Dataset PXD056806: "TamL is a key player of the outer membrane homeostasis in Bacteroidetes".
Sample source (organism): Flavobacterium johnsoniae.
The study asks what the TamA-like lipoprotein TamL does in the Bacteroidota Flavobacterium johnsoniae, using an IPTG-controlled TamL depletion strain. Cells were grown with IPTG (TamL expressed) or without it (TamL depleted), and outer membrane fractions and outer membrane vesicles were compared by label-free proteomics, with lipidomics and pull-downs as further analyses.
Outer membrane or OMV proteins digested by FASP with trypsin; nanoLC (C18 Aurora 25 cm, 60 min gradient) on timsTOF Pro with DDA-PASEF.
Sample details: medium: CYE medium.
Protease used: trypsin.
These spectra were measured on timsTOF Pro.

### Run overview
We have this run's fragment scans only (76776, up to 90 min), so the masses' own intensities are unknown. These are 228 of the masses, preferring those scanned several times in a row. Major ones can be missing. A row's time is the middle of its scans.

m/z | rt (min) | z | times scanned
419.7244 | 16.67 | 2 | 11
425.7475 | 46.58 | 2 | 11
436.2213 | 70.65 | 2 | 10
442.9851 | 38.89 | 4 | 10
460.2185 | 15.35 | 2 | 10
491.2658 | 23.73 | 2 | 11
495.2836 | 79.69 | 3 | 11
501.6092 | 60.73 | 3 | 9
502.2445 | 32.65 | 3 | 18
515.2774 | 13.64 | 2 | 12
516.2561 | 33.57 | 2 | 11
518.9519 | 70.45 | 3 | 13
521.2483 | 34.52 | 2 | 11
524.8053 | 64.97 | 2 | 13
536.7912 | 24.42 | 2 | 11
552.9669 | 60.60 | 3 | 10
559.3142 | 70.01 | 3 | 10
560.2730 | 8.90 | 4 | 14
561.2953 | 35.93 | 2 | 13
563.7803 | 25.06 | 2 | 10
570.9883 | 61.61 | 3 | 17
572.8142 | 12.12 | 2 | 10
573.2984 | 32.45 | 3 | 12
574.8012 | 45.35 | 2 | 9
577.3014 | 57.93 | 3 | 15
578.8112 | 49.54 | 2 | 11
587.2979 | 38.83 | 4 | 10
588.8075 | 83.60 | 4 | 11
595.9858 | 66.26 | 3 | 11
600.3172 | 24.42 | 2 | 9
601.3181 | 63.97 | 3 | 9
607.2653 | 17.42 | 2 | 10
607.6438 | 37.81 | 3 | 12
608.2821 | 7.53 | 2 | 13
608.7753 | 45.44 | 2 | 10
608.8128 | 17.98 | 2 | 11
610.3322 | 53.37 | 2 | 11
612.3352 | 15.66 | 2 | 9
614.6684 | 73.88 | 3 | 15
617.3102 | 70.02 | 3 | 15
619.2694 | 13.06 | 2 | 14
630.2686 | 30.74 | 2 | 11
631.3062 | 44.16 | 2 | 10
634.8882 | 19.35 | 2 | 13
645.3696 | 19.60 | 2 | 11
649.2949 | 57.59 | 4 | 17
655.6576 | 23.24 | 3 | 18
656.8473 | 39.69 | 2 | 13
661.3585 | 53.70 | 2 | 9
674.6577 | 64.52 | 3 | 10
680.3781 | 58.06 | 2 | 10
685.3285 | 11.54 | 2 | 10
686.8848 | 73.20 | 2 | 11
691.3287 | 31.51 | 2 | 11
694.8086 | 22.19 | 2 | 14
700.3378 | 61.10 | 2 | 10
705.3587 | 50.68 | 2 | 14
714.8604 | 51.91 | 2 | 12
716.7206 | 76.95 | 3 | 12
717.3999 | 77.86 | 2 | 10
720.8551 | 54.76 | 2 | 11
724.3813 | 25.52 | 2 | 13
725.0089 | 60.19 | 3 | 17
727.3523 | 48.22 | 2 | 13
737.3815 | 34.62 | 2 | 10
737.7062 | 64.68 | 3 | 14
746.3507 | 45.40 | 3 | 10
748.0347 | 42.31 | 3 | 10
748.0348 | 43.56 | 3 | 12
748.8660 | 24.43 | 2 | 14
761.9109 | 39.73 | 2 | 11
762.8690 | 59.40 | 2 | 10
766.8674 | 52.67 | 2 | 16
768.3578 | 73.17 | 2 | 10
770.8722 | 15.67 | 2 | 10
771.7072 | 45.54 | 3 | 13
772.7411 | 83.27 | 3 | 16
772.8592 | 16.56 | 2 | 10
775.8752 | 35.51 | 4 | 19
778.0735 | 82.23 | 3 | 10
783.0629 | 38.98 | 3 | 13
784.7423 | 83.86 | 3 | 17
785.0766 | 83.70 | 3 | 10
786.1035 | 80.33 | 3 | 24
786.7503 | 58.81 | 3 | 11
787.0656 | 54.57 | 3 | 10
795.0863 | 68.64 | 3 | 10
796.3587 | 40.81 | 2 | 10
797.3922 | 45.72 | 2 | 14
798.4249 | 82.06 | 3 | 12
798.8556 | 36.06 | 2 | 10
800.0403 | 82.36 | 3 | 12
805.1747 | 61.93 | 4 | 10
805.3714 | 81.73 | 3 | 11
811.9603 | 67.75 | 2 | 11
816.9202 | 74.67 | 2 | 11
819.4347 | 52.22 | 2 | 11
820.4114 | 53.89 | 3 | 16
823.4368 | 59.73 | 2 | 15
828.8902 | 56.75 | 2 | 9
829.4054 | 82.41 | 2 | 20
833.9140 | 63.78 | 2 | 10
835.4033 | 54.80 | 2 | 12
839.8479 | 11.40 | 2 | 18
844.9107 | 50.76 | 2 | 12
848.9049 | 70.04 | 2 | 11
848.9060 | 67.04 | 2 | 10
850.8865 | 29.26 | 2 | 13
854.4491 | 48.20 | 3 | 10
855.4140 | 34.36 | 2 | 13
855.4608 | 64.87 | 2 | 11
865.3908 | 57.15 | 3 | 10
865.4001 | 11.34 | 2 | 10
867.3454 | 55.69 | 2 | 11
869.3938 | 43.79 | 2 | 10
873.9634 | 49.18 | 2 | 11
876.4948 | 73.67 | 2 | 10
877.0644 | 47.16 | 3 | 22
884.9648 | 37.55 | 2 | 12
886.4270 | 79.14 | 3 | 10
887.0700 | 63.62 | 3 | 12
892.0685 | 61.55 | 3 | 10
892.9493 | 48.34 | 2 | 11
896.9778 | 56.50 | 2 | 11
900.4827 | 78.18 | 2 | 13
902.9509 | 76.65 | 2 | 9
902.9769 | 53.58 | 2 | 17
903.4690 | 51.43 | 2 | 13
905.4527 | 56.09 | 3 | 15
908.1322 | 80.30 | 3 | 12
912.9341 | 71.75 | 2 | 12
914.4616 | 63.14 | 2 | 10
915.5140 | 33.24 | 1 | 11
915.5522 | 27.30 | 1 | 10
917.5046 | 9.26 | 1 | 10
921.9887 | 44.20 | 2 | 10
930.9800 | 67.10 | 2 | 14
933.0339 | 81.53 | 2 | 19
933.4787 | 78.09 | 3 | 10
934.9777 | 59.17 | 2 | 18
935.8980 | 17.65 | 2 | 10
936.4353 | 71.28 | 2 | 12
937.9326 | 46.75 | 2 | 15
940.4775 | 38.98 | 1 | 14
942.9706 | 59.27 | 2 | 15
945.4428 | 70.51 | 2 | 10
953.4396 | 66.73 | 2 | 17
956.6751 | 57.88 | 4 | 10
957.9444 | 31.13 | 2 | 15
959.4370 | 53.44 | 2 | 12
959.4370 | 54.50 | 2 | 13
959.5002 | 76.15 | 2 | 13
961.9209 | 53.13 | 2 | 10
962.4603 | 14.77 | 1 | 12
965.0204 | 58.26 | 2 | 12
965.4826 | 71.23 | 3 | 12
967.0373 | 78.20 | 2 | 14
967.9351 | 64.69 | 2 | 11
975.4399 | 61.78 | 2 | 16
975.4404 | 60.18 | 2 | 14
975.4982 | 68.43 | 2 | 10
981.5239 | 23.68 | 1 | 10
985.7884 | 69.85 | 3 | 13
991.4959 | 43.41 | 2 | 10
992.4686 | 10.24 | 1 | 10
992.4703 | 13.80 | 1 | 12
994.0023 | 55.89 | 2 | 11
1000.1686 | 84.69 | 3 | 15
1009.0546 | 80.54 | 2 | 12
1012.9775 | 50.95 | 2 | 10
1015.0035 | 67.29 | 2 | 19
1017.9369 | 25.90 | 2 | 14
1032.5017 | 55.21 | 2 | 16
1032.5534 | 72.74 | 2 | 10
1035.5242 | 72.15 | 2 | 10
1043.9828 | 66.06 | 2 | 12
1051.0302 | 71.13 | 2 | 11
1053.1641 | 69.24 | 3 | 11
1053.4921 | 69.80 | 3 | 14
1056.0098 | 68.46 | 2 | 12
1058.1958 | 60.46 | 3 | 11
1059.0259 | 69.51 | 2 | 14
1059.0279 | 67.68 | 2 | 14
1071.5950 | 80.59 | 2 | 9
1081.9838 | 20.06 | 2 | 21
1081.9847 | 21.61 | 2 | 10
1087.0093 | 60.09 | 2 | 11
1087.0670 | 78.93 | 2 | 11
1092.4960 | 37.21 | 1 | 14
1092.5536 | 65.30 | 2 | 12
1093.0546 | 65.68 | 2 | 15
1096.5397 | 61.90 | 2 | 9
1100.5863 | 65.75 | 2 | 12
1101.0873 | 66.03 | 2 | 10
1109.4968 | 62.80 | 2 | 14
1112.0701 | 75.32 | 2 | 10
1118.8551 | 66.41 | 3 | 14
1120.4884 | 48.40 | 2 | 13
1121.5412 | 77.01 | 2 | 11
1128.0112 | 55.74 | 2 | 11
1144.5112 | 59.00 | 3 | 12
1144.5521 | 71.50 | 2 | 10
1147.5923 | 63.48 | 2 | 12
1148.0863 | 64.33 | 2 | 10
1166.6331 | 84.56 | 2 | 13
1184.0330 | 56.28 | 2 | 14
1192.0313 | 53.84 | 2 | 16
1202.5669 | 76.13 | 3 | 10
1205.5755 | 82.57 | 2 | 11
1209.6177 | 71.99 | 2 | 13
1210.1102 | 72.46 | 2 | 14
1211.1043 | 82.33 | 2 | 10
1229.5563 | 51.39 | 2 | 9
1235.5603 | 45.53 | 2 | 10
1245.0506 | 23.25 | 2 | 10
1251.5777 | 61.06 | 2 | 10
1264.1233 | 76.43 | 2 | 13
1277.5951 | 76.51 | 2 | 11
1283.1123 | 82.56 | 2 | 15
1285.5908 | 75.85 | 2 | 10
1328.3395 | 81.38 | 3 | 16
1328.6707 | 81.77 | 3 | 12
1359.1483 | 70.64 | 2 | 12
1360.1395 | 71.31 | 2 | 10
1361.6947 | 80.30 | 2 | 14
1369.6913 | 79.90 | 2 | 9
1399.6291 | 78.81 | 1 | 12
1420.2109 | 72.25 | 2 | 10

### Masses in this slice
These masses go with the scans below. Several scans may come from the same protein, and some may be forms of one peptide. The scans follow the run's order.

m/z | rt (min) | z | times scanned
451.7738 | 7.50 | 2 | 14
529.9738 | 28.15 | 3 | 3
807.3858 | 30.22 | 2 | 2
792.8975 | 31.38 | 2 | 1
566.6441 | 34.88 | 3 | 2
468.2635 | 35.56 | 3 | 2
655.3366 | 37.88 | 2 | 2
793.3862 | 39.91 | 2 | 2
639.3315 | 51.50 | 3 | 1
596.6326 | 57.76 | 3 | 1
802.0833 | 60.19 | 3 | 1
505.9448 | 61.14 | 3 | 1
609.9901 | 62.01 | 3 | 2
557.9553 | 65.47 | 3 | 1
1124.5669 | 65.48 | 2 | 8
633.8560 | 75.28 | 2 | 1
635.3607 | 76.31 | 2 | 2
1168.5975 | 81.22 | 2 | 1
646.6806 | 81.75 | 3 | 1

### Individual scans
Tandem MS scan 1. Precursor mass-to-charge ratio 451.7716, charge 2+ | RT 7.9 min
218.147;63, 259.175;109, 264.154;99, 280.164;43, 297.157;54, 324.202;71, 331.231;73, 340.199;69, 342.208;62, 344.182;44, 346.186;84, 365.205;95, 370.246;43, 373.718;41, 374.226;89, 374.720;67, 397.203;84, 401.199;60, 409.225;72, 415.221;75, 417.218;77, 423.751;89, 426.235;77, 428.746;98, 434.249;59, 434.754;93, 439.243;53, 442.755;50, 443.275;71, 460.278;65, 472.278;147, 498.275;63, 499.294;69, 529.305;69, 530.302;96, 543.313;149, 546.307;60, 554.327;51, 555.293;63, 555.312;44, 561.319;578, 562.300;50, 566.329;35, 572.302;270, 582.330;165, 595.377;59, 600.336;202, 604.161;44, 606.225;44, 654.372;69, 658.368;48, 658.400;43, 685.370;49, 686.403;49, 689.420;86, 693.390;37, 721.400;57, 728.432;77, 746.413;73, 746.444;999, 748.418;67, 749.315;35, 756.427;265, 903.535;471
Matched peaks: 218.147 y2 +AK, 331.231 y3 +L, 460.278 y4 +E, 561.319 y5 +T, 689.420 y6 +K, 746.444 y7 +G, 373.718 y7^2, 342.208 b4, 572.302 b6 +TE, 756.427 b8 +LA, 543.313 y5-H2O, 728.432 y7-H2O, 365.205 y7-NH3^2, 324.202 b4-H2O, 426.235 b5-NH3, 442.755 prec-H2O^2, 344.182 int. TEL
Candidate: GVGKTELAK, probability 99%

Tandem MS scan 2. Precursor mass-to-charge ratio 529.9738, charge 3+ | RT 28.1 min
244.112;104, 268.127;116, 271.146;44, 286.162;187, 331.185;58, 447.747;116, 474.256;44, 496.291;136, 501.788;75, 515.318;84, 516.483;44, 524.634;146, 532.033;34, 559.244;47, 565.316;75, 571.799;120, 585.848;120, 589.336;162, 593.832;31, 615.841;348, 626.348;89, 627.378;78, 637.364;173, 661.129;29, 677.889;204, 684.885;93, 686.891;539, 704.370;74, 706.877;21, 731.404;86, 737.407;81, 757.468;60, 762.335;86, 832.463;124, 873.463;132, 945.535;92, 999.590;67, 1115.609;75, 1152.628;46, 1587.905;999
Matched peaks: 589.336 y6, 704.370 y7 +D, 832.463 y8 +K, 945.535 y9 +L, 593.832 y11^2 +QI, 637.364 y12^2 +S, 686.891 y13^2 +V, 999.590 b9, 286.162 y6-H2O^2, 677.889 y13-H2O^2, 626.348 b6-NH3
Candidate: SKVSQILKDQGVTGK, probability 99%

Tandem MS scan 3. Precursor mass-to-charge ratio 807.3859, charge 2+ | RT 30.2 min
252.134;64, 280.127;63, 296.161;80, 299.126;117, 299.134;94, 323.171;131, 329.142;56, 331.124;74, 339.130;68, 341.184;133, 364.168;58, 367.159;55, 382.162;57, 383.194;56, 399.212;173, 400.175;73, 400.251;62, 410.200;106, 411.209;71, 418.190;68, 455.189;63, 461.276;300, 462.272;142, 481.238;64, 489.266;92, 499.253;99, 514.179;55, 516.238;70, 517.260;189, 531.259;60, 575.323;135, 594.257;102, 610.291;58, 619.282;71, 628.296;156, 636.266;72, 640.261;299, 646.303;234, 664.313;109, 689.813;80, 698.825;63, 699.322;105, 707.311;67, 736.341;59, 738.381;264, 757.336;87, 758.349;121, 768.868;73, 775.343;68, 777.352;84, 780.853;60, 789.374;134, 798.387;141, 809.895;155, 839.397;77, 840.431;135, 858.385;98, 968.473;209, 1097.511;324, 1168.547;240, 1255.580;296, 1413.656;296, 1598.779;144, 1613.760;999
Matched peaks: 461.276 y4, 575.323 y5 +N, 738.381 y6 +Y, 968.473 y8 +ET, 1097.511 y9 +E, 1168.547 y10 +A, 1255.580 y11 +S, 628.296 y11^2, 1413.656 y13 +SA, 517.260 b6, 646.303 b7 +E, 775.343 b8 +E, 411.209 y7-H2O^2, 619.282 y11-H2O^2, 698.825 y13-NH3^2, 341.184 b4-H2O, 499.253 b6-H2O, 757.336 b8-H2O, 858.385 b9-H2O, 489.266 a6, 798.387 prec-H2O^2, 1613.760 prec, 699.322 y13-NH3^2 13C
Candidate: VTSASAEETYNSLNK, probability 99%

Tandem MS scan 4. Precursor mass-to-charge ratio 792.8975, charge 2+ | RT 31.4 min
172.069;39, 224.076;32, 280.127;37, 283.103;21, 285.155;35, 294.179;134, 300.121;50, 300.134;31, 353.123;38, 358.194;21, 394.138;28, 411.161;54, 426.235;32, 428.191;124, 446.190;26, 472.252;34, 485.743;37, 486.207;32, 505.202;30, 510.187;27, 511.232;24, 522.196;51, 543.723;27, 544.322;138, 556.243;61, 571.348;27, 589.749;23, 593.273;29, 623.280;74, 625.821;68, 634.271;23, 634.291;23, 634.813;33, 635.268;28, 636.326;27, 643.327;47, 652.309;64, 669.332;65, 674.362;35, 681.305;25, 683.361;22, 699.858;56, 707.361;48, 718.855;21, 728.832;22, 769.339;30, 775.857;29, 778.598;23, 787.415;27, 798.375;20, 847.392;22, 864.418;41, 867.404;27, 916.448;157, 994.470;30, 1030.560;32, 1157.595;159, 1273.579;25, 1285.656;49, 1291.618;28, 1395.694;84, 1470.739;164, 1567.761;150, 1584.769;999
Matched peaks: 294.179 y2 +FK, 544.322 y4 +HI, 787.415 y6 +NE, 916.448 y7 +E, 1157.595 y9 +QI, 1285.656 y10 +Q, 643.327 y10^2, 707.361 y11^2 +Q, 1470.739 y12 +G, 172.069 b2 +NG, 300.134 b3 +Q, 428.191 b4 +Q, 556.243 b5 +Q, 669.332 b6 +I, 798.375 b7 +E, 1291.618 b11, 634.813 y10-NH3^2, 1395.694 y11-H2O, 283.103 b3-NH3, 411.161 b4-NH3, 652.309 b6-NH3, 1273.579 b11-H2O, 1584.769 prec
Candidate: NGQQQIENEHIFK, probability 99%

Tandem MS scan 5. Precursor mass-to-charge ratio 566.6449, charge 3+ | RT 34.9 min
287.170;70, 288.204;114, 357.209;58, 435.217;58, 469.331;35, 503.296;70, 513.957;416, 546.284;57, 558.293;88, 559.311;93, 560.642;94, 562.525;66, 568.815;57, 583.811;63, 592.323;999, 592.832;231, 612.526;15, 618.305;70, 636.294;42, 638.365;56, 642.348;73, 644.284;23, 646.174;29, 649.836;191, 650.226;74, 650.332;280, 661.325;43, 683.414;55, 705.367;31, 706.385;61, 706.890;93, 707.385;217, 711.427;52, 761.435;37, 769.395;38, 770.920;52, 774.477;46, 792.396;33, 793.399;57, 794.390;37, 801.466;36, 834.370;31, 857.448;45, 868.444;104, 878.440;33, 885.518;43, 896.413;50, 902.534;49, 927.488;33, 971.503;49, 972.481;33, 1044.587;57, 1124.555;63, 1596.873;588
Matched peaks: 288.204 y2 +IR, 546.284 y4 +EE, 661.325 y5 +D, 592.323 y10^2, 649.836 y11^2 +D, 706.385 y12^2 +L, 513.957 y13^3 +K, 1596.873 y14 +G, 287.170 b3 +TGK, 644.284 y5-NH3, 583.811 y10-NH3^2, 761.435 y13-H2O^2, 560.642 prec-H2O^3, 638.365 int. PVIGRD, 650.332 y11^2 13C, 706.890 y12^2 13C
Candidate: TGKLDPVIGRDEEIR, probability 99%

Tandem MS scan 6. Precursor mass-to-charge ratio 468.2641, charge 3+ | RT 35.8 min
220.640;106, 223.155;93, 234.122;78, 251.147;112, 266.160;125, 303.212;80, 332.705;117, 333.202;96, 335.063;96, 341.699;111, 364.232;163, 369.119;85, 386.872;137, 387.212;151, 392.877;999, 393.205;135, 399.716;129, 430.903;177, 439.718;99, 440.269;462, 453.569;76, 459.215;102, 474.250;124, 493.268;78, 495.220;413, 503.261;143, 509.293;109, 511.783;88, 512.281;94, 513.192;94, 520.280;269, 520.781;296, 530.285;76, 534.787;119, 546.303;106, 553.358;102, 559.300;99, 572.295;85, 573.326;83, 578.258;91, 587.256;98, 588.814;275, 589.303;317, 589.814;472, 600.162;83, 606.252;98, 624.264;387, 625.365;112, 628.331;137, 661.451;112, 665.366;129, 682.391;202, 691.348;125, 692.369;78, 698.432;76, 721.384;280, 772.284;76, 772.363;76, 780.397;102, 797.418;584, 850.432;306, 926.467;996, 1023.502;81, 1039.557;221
Matched peaks: 303.212 y2 +KR, 440.269 y3 +H, 220.640 y3^2, 553.358 y4 +L, 682.391 y5 +E, 341.699 y5^2, 797.418 y6 +D, 926.467 y7 +E, 1039.557 y8 +L, 520.280 y8^2, 588.814 y9^2 +H, 392.877 y9^3, 364.232 b3 +LLH, 721.384 b6 +LED, 850.432 b7 +E, 665.366 y5-NH3, 780.397 y6-NH3, 495.220 int. HLED, 520.781 y8^2 13C
Candidate: LLHLEDELHKR, probability 99%

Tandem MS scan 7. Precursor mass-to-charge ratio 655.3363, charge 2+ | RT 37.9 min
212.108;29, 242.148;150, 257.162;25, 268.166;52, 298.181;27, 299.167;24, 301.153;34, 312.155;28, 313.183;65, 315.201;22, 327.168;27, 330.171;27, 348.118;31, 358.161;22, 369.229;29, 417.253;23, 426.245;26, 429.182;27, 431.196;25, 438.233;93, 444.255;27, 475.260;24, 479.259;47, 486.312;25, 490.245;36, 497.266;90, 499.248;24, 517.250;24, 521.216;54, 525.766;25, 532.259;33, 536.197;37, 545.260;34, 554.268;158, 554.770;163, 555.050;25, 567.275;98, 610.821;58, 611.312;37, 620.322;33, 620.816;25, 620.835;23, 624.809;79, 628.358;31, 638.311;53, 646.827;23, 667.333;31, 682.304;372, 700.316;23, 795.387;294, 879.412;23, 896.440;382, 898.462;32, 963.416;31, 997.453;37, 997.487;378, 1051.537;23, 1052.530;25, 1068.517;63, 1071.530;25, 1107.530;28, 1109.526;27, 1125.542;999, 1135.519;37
Matched peaks: 438.233 y3 +YQK, 567.275 y4 +E, 682.304 y5 +D, 795.387 y6 +L, 896.440 y7 +T, 997.487 y8 +T, 499.248 y8^2, 1068.517 y9 +A, 1125.542 y10 +G, 242.148 b3 +AIG, 313.183 b4 +A, 628.358 b7 +TTL, 257.162 y2-H2O, 879.412 y7-NH3, 490.245 y8-H2O^2, 525.766 y9-H2O^2, 1107.530 y10-H2O, 554.268 y10-H2O^2, 554.770 y10-NH3^2, 610.821 y11-H2O^2, 611.312 y11-NH3^2, 497.266 b6-H2O, 646.827 prec-NH3^2, 358.161 int. LDE, 536.197 int. DEYQ
Candidate: AIGATTLDEYQK, probability 99%

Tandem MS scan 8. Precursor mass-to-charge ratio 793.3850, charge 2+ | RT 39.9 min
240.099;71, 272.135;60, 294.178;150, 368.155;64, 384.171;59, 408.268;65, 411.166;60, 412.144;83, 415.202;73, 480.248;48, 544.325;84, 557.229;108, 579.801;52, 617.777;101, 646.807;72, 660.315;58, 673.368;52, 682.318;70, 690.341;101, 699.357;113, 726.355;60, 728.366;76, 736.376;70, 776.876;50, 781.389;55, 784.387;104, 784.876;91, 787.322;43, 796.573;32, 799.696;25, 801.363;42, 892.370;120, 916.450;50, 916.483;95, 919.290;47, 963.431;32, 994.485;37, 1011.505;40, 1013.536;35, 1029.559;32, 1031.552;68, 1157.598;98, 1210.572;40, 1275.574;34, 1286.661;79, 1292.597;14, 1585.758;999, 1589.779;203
Compared with scan 4, this peptide measures about 0.97 Da heavier. Shared peaks include scan 4's y2, y4, y7 and y9. Moved by the same mass: scan 4's b5 to 557.229, b11 to 1292.597.
Matched peaks: 294.178 y2 +FK, 544.325 y4 +HI, 673.368 y5 +E, 916.450 y7 +EN, 1157.598 y9 +QI, 1286.661 y10 +Q(+0.98), 736.376 y12^2 +GQ, 557.229 b5, 1292.597 b11, 646.807 b11^2, 411.166 b4-H2O, 412.144 b4-NH3, 1275.574 b11-NH3, 272.135 a3, 784.387 prec-H2O^2, 784.876 prec-NH3^2, 1585.758 prec
Candidate: NGQQ(+0.98)QIENEHIFK, probability 70%; N(+0.98)GQQQIENEHIFK, probability 10%; NGQ(+0.98)QQIENEHIFK, probability 10%

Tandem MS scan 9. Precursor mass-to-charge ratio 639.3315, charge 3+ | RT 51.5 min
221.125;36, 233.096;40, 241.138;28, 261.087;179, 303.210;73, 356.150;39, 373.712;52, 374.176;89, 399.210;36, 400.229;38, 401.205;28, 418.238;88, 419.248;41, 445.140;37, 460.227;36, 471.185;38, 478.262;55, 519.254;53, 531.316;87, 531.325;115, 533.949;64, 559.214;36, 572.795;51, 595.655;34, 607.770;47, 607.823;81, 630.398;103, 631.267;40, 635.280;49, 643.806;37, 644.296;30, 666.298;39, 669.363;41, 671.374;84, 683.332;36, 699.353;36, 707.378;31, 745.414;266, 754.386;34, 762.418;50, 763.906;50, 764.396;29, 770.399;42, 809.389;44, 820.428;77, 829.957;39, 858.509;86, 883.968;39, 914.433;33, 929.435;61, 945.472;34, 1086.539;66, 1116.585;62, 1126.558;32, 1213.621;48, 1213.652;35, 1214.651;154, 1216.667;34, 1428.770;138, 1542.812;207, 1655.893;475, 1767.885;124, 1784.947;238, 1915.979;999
Matched peaks: 303.210 y2 +RK, 418.238 y3 +D, 531.325 y4 +L, 630.398 y5 +V, 745.414 y6 +D, 858.509 y7 +L, 1116.585 y9 +EE, 1213.652 y10 +P, 671.374 y11^2 +K, 1428.770 y12 +S, 1542.812 y13 +N, 1655.893 y14 +I, 1784.947 y15 +E, 595.655 y15^3, 261.087 b2 +ME, 374.176 b3 +I, 929.435 b8, 643.806 b11^2 +ELD, 400.229 y3-H2O, 1767.885 y15-NH3, 883.968 y15-H2O^2, 471.185 b4-NH3, 635.280 b11-NH3^2, 233.096 a2, 1915.979 prec
Candidate: MEINSKPEELDVLDRK, probability 99%

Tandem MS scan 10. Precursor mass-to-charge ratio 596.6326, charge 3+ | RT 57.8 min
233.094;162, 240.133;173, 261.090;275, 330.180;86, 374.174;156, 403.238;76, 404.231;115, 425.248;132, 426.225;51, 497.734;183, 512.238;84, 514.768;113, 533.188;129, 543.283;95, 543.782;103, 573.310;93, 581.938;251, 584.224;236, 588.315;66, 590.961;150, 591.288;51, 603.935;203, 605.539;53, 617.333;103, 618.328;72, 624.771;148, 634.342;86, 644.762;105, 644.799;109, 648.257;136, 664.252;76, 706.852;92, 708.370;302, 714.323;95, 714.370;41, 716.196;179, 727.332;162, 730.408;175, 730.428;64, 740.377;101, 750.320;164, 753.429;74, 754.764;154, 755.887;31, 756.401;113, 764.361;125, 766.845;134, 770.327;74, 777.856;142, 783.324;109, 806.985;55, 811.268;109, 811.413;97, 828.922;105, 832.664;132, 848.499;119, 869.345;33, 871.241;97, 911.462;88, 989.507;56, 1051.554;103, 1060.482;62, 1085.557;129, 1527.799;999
Compared with scan 9, this peptide measures about 128.10 Da lighter. Recurring here: scan 9's b2 and b3. Shifted by that mass: that scan's y4 to 403.238 (y3 here), y6 to 617.333 (y5 here), y7 to 730.408 (y6 here), y10 to 1085.557 (y9 here), y14 to 1527.799 (y13 here).
Matched peaks: 403.238 y3 +LDR, 617.333 y5 +DV, 730.408 y6 +L, 1085.557 y9 +PEE, 543.283 y9^2, 1527.799 y13, 828.922 y14^2 +E, 261.090 b2 +ME, 374.174 b3 +I, 755.887 y13-NH3^2, 233.094 a2, 590.961 prec-NH3^3, 330.180 int. NSK, 543.782 y9^2 13C
Candidate: MEINSKPEELDVLDR, probability 99%

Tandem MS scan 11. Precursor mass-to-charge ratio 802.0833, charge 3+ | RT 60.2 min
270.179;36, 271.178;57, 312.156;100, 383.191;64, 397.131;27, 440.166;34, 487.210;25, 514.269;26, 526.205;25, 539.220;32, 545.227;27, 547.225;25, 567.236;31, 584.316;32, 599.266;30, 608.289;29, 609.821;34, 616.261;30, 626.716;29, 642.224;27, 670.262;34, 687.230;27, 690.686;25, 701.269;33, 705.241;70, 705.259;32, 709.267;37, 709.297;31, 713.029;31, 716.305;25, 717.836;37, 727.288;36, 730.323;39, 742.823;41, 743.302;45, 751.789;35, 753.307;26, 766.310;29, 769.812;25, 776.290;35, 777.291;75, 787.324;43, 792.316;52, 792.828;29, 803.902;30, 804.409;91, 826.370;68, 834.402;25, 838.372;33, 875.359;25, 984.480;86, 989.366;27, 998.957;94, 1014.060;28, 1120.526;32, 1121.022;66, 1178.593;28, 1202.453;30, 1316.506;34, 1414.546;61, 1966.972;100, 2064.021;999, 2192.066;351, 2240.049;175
Matched peaks: 1966.972 y18, 2064.021 y19 +P, 2192.066 y21 +GA, 270.179 b3 +LVG, 514.269 int. PPGYV
Candidate: LVGAPPGYVGYDEGGQLTEAVRR, probability 60%

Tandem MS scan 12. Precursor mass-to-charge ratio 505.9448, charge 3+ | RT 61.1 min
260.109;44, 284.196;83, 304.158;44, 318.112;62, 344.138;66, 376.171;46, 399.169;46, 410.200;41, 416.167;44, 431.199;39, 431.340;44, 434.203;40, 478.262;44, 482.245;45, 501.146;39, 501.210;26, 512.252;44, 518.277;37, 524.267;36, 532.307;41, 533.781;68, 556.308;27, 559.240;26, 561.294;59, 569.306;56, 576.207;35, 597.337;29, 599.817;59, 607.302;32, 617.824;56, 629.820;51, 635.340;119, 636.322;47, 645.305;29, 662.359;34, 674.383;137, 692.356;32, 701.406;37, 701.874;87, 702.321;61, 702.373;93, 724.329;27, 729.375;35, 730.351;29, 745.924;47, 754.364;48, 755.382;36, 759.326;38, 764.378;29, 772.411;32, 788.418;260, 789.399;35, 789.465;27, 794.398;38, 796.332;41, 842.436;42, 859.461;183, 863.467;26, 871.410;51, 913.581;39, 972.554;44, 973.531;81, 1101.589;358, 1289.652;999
Matched peaks: 304.158 y2 +ER, 561.294 y4 +KE, 674.383 y5 +L, 788.418 y6 +N, 859.461 y7 +A, 972.554 y8 +L, 1101.589 y9 +E, 1289.652 y11 +GM, 701.874 y12^2 +L, 284.196 b3 +ILG, 842.436 b8, 478.262 y8-NH3^2, 636.322 y11-H2O^2, 662.359 b12-H2O^2, 318.112 int. GME, 702.373 y12^2 13C
Candidate: ILGMELANLKEER, probability 99%

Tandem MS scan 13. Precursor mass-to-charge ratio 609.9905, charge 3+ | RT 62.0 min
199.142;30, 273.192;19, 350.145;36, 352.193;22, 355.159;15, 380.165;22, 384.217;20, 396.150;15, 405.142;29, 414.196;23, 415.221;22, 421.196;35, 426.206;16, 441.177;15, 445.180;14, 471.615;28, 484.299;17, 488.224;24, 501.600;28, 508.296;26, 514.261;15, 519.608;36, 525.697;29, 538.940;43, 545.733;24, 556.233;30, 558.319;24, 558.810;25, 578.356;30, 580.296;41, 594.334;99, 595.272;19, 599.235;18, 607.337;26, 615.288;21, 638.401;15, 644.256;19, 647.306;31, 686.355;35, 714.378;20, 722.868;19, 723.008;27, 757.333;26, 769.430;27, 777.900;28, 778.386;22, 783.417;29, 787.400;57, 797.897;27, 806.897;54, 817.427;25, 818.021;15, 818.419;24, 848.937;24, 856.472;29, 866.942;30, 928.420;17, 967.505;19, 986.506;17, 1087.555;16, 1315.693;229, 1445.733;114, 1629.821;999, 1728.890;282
Matched peaks: 352.193 y6^2, 558.319 y10^2, 1315.693 y12 +EA, 722.868 y13^2 +E, 1629.821 y15 +GQ, 1728.890 y16 +V, 199.142 b2 +VV, 384.217 b4 +GQ, 484.299 y4-NH3, 686.355 y6-NH3, 856.472 y8-NH3, 777.900 y14-H2O^2, 778.386 y14-NH3^2, 806.897 y15-NH3^2, 818.419 b16-H2O^2, 414.196 int. VGQE
Candidate: VVGQEEAIEAVSDAVRR, probability 90%

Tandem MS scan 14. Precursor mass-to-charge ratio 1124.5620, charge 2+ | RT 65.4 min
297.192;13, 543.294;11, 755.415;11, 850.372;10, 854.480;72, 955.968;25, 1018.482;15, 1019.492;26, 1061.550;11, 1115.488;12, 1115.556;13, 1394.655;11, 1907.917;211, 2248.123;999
Matched peaks: 1394.655 y13, 1907.917 y18, 1018.482 y20^2 +GA, 755.415 b8, 854.480 b9 +V, 1115.556 prec-H2O^2, 2248.123 prec
Candidate: LVGAPPGYVGYDEGGQLTEAVR, probability 60%

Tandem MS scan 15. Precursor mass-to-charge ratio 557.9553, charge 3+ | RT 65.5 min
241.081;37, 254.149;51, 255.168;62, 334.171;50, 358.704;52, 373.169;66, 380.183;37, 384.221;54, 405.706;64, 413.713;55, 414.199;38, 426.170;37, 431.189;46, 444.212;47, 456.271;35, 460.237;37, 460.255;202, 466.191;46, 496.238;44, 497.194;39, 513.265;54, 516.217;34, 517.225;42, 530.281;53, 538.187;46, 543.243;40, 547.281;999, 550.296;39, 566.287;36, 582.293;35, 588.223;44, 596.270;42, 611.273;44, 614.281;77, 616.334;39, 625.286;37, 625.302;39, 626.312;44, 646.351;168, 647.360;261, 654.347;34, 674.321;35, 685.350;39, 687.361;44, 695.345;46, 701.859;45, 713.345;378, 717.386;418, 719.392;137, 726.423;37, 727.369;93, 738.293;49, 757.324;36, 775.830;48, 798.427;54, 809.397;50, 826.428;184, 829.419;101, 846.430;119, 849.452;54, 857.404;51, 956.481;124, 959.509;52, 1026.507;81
Matched peaks: 460.255 y4, 547.281 y5 +S, 646.351 y6 +V, 717.386 y7 +A, 846.430 y8 +E, 959.509 y9 +I, 384.221 b4, 513.265 b5 +E, 713.345 b7 +EA, 826.428 b8 +I, 1026.507 b10 +EA, 496.238 b5-NH3, 625.286 b6-NH3, 809.397 b8-NH3, 685.350 a7, 373.169 int. AVSD, 414.199 int. VGQE
Candidate: VVGQEEAIEAVSDAVR, probability 99%

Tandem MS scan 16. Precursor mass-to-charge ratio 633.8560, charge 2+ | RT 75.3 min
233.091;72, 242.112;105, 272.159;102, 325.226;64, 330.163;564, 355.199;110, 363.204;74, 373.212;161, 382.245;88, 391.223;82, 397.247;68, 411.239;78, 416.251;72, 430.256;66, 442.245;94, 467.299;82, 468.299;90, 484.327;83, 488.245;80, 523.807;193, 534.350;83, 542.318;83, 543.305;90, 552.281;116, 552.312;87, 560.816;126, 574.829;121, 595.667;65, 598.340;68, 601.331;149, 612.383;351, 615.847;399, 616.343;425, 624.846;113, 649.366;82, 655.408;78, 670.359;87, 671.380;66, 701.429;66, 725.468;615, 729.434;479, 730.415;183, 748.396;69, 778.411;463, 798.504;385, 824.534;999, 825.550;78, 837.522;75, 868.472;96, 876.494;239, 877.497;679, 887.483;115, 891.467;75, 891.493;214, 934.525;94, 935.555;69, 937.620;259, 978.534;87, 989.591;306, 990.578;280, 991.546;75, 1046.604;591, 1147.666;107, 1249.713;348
Matched peaks: 391.223 y4, 325.226 b3 +KPV, 382.245 b4 +G, 616.343 b6 +SF, 729.434 b7 +L, 876.494 b8 +F, 989.591 b9 +L, 1046.604 b10 +G, 523.807 b10^2, 1147.666 b11 +T, 373.212 y4-H2O, 598.340 b6-H2O, 624.846 prec-H2O^2
Candidate: KPVGSFLFLGTT, probability 99%

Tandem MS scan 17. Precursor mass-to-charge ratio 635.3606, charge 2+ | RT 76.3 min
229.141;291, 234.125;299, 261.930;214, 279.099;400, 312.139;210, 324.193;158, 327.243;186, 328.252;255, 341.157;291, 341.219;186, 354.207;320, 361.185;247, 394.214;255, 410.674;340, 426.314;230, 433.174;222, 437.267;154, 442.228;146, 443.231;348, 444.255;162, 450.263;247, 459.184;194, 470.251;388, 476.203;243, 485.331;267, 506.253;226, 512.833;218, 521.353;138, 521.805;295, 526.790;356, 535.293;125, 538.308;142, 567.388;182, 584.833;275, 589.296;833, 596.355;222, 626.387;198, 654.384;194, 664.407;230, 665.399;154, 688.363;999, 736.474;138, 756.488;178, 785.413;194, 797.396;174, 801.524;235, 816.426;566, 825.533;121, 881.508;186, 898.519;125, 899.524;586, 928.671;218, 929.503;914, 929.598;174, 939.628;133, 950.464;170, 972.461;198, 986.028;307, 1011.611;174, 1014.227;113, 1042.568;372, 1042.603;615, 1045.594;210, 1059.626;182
Matched peaks: 361.185 y3 +EGR, 476.203 y4 +D, 589.296 y5 +L, 688.363 y6 +V, 816.426 y7 +Q, 929.503 y8 +L, 1042.603 y9 +L, 521.805 y9^2, 341.219 b3 +NIL, 459.184 y4-NH3, 324.193 b3-NH3, 437.267 b4-NH3, 664.407 b6-NH3
Candidate: NILLQVLDEGR, probability 99%

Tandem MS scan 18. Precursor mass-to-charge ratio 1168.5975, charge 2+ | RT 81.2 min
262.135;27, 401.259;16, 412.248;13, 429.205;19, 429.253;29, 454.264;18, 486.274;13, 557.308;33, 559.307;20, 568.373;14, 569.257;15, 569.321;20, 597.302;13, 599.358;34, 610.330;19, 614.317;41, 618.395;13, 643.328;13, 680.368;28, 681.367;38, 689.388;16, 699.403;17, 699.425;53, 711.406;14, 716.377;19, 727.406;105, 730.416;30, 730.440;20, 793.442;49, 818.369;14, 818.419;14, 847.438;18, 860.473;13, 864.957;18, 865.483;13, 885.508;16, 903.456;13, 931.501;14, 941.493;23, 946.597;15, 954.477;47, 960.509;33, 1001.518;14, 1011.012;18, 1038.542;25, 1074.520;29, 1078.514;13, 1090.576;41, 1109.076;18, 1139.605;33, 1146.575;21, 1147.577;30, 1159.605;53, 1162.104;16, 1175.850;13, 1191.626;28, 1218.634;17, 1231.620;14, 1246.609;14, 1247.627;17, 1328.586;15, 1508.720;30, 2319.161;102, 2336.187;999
Matched peaks: 262.135 y2 +DK, 680.368 y6, 793.442 y7 +I, 1090.576 y10 +PEA, 1191.626 y11 +T, 1508.720 y14 +MDA, 954.477 y18^2, 1011.012 y19^2 +L, 429.253 b4, 557.308 b5 +Q, 727.406 b7 +GI, 1074.520 b10 +TMD, 1246.609 b12 +AT, 597.302 b6-NH3, 941.493 b9-H2O, 401.259 a4, 1159.605 prec-H2O^2, 2336.187 prec
Candidate: MLALQGITMDATPEAIAYLADK, probability 99%

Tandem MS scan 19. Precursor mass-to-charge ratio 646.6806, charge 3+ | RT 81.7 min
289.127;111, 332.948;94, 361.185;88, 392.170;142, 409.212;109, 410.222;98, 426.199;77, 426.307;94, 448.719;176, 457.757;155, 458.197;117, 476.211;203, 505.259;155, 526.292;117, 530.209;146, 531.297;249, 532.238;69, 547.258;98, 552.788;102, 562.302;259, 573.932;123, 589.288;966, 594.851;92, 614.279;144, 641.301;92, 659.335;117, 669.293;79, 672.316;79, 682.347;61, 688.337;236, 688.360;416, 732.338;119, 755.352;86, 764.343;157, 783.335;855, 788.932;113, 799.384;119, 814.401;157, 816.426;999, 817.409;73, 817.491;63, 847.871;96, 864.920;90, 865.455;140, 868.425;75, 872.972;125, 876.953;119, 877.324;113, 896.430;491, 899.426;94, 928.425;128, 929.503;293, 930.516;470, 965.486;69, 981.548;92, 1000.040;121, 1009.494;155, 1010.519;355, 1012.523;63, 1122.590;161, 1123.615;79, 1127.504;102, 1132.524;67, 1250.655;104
Relative to scan 17, this peptide measures about 668.31 Da heavier. Recurring here: that scan's y3, y4, y5, y6, y7 and y8.
Matched peaks: 361.185 y3 +EGR, 476.211 y4 +D, 589.288 y5 +L, 688.360 y6 +V, 816.426 y7 +Q, 929.503 y8 +L, 865.455 y15^2, 669.293 b6, 783.335 b7 +N, 392.170 b7^2, 896.430 b8 +I, 448.719 b8^2, 1009.494 b9 +L, 505.259 b9^2, 1122.590 b10 +L, 1250.655 b11 +Q, 458.197 y4-H2O, 799.384 y7-NH3, 552.788 b10-H2O^2, 641.301 a6, 868.425 a8
Candidate: AHPDTFNILLQVLDEGR, probability 90%

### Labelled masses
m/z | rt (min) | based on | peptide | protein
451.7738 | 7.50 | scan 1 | GVGKTELAK | clpB
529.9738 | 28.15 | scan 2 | SKVSQILKDQGVTGK | clpB
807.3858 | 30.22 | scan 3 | VTSASAEETYNSLNK | clpB
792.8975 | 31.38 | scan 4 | NGQQQIENEHIFK | clpB
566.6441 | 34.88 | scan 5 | TGKLDPVIGRDEEIR | clpB
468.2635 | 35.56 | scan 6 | LLHLEDELHKR | clpB
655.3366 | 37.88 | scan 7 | AIGATTLDEYQK | clpB
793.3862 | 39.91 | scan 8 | NGQQ(+0.98)QIENEHIFK (site uncertain) | clpB
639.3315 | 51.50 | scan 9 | MEINSKPEELDVLDRK | clpB
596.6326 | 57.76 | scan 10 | MEINSKPEELDVLDR | clpB
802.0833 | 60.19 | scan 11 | LVGAPPGYVGYDEGGQLTEAVRR (uncertain) | clpB, if the peptide is right
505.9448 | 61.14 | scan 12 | ILGMELANLKEER | clpB
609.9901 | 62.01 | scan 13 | VVGQEEAIEAVSDAVRR | clpB
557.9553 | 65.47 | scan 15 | VVGQEEAIEAVSDAVR | clpB
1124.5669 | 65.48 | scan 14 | LVGAPPGYVGYDEGGQLTEAVR (uncertain) | clpB, if the peptide is right
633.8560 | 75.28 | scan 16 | KPVGSFLFLGTT | clpB
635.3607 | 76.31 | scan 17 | NILLQVLDEGR | clpB
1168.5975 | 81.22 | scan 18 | MLALQGITMDATPEAIAYLADK | clpB
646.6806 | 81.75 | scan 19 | AHPDTFNILLQVLDEGR | clpB

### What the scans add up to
- Scans 1, 2, 3, 4, 5, 6, 7, 8, 9, 10, 12, 13, 15, 16, 17, 18 and 19: 16 peptides of Chaperone protein ClpB (clpB, A5FED1). These scans cover residues 24-36, 118-132, 147-161, 172-186, 308-319, 401-416, 438-450, 557-584, 594-614, 680-696 and 789-810 of its 867 residues. Scans 11 and 14 may belong here too.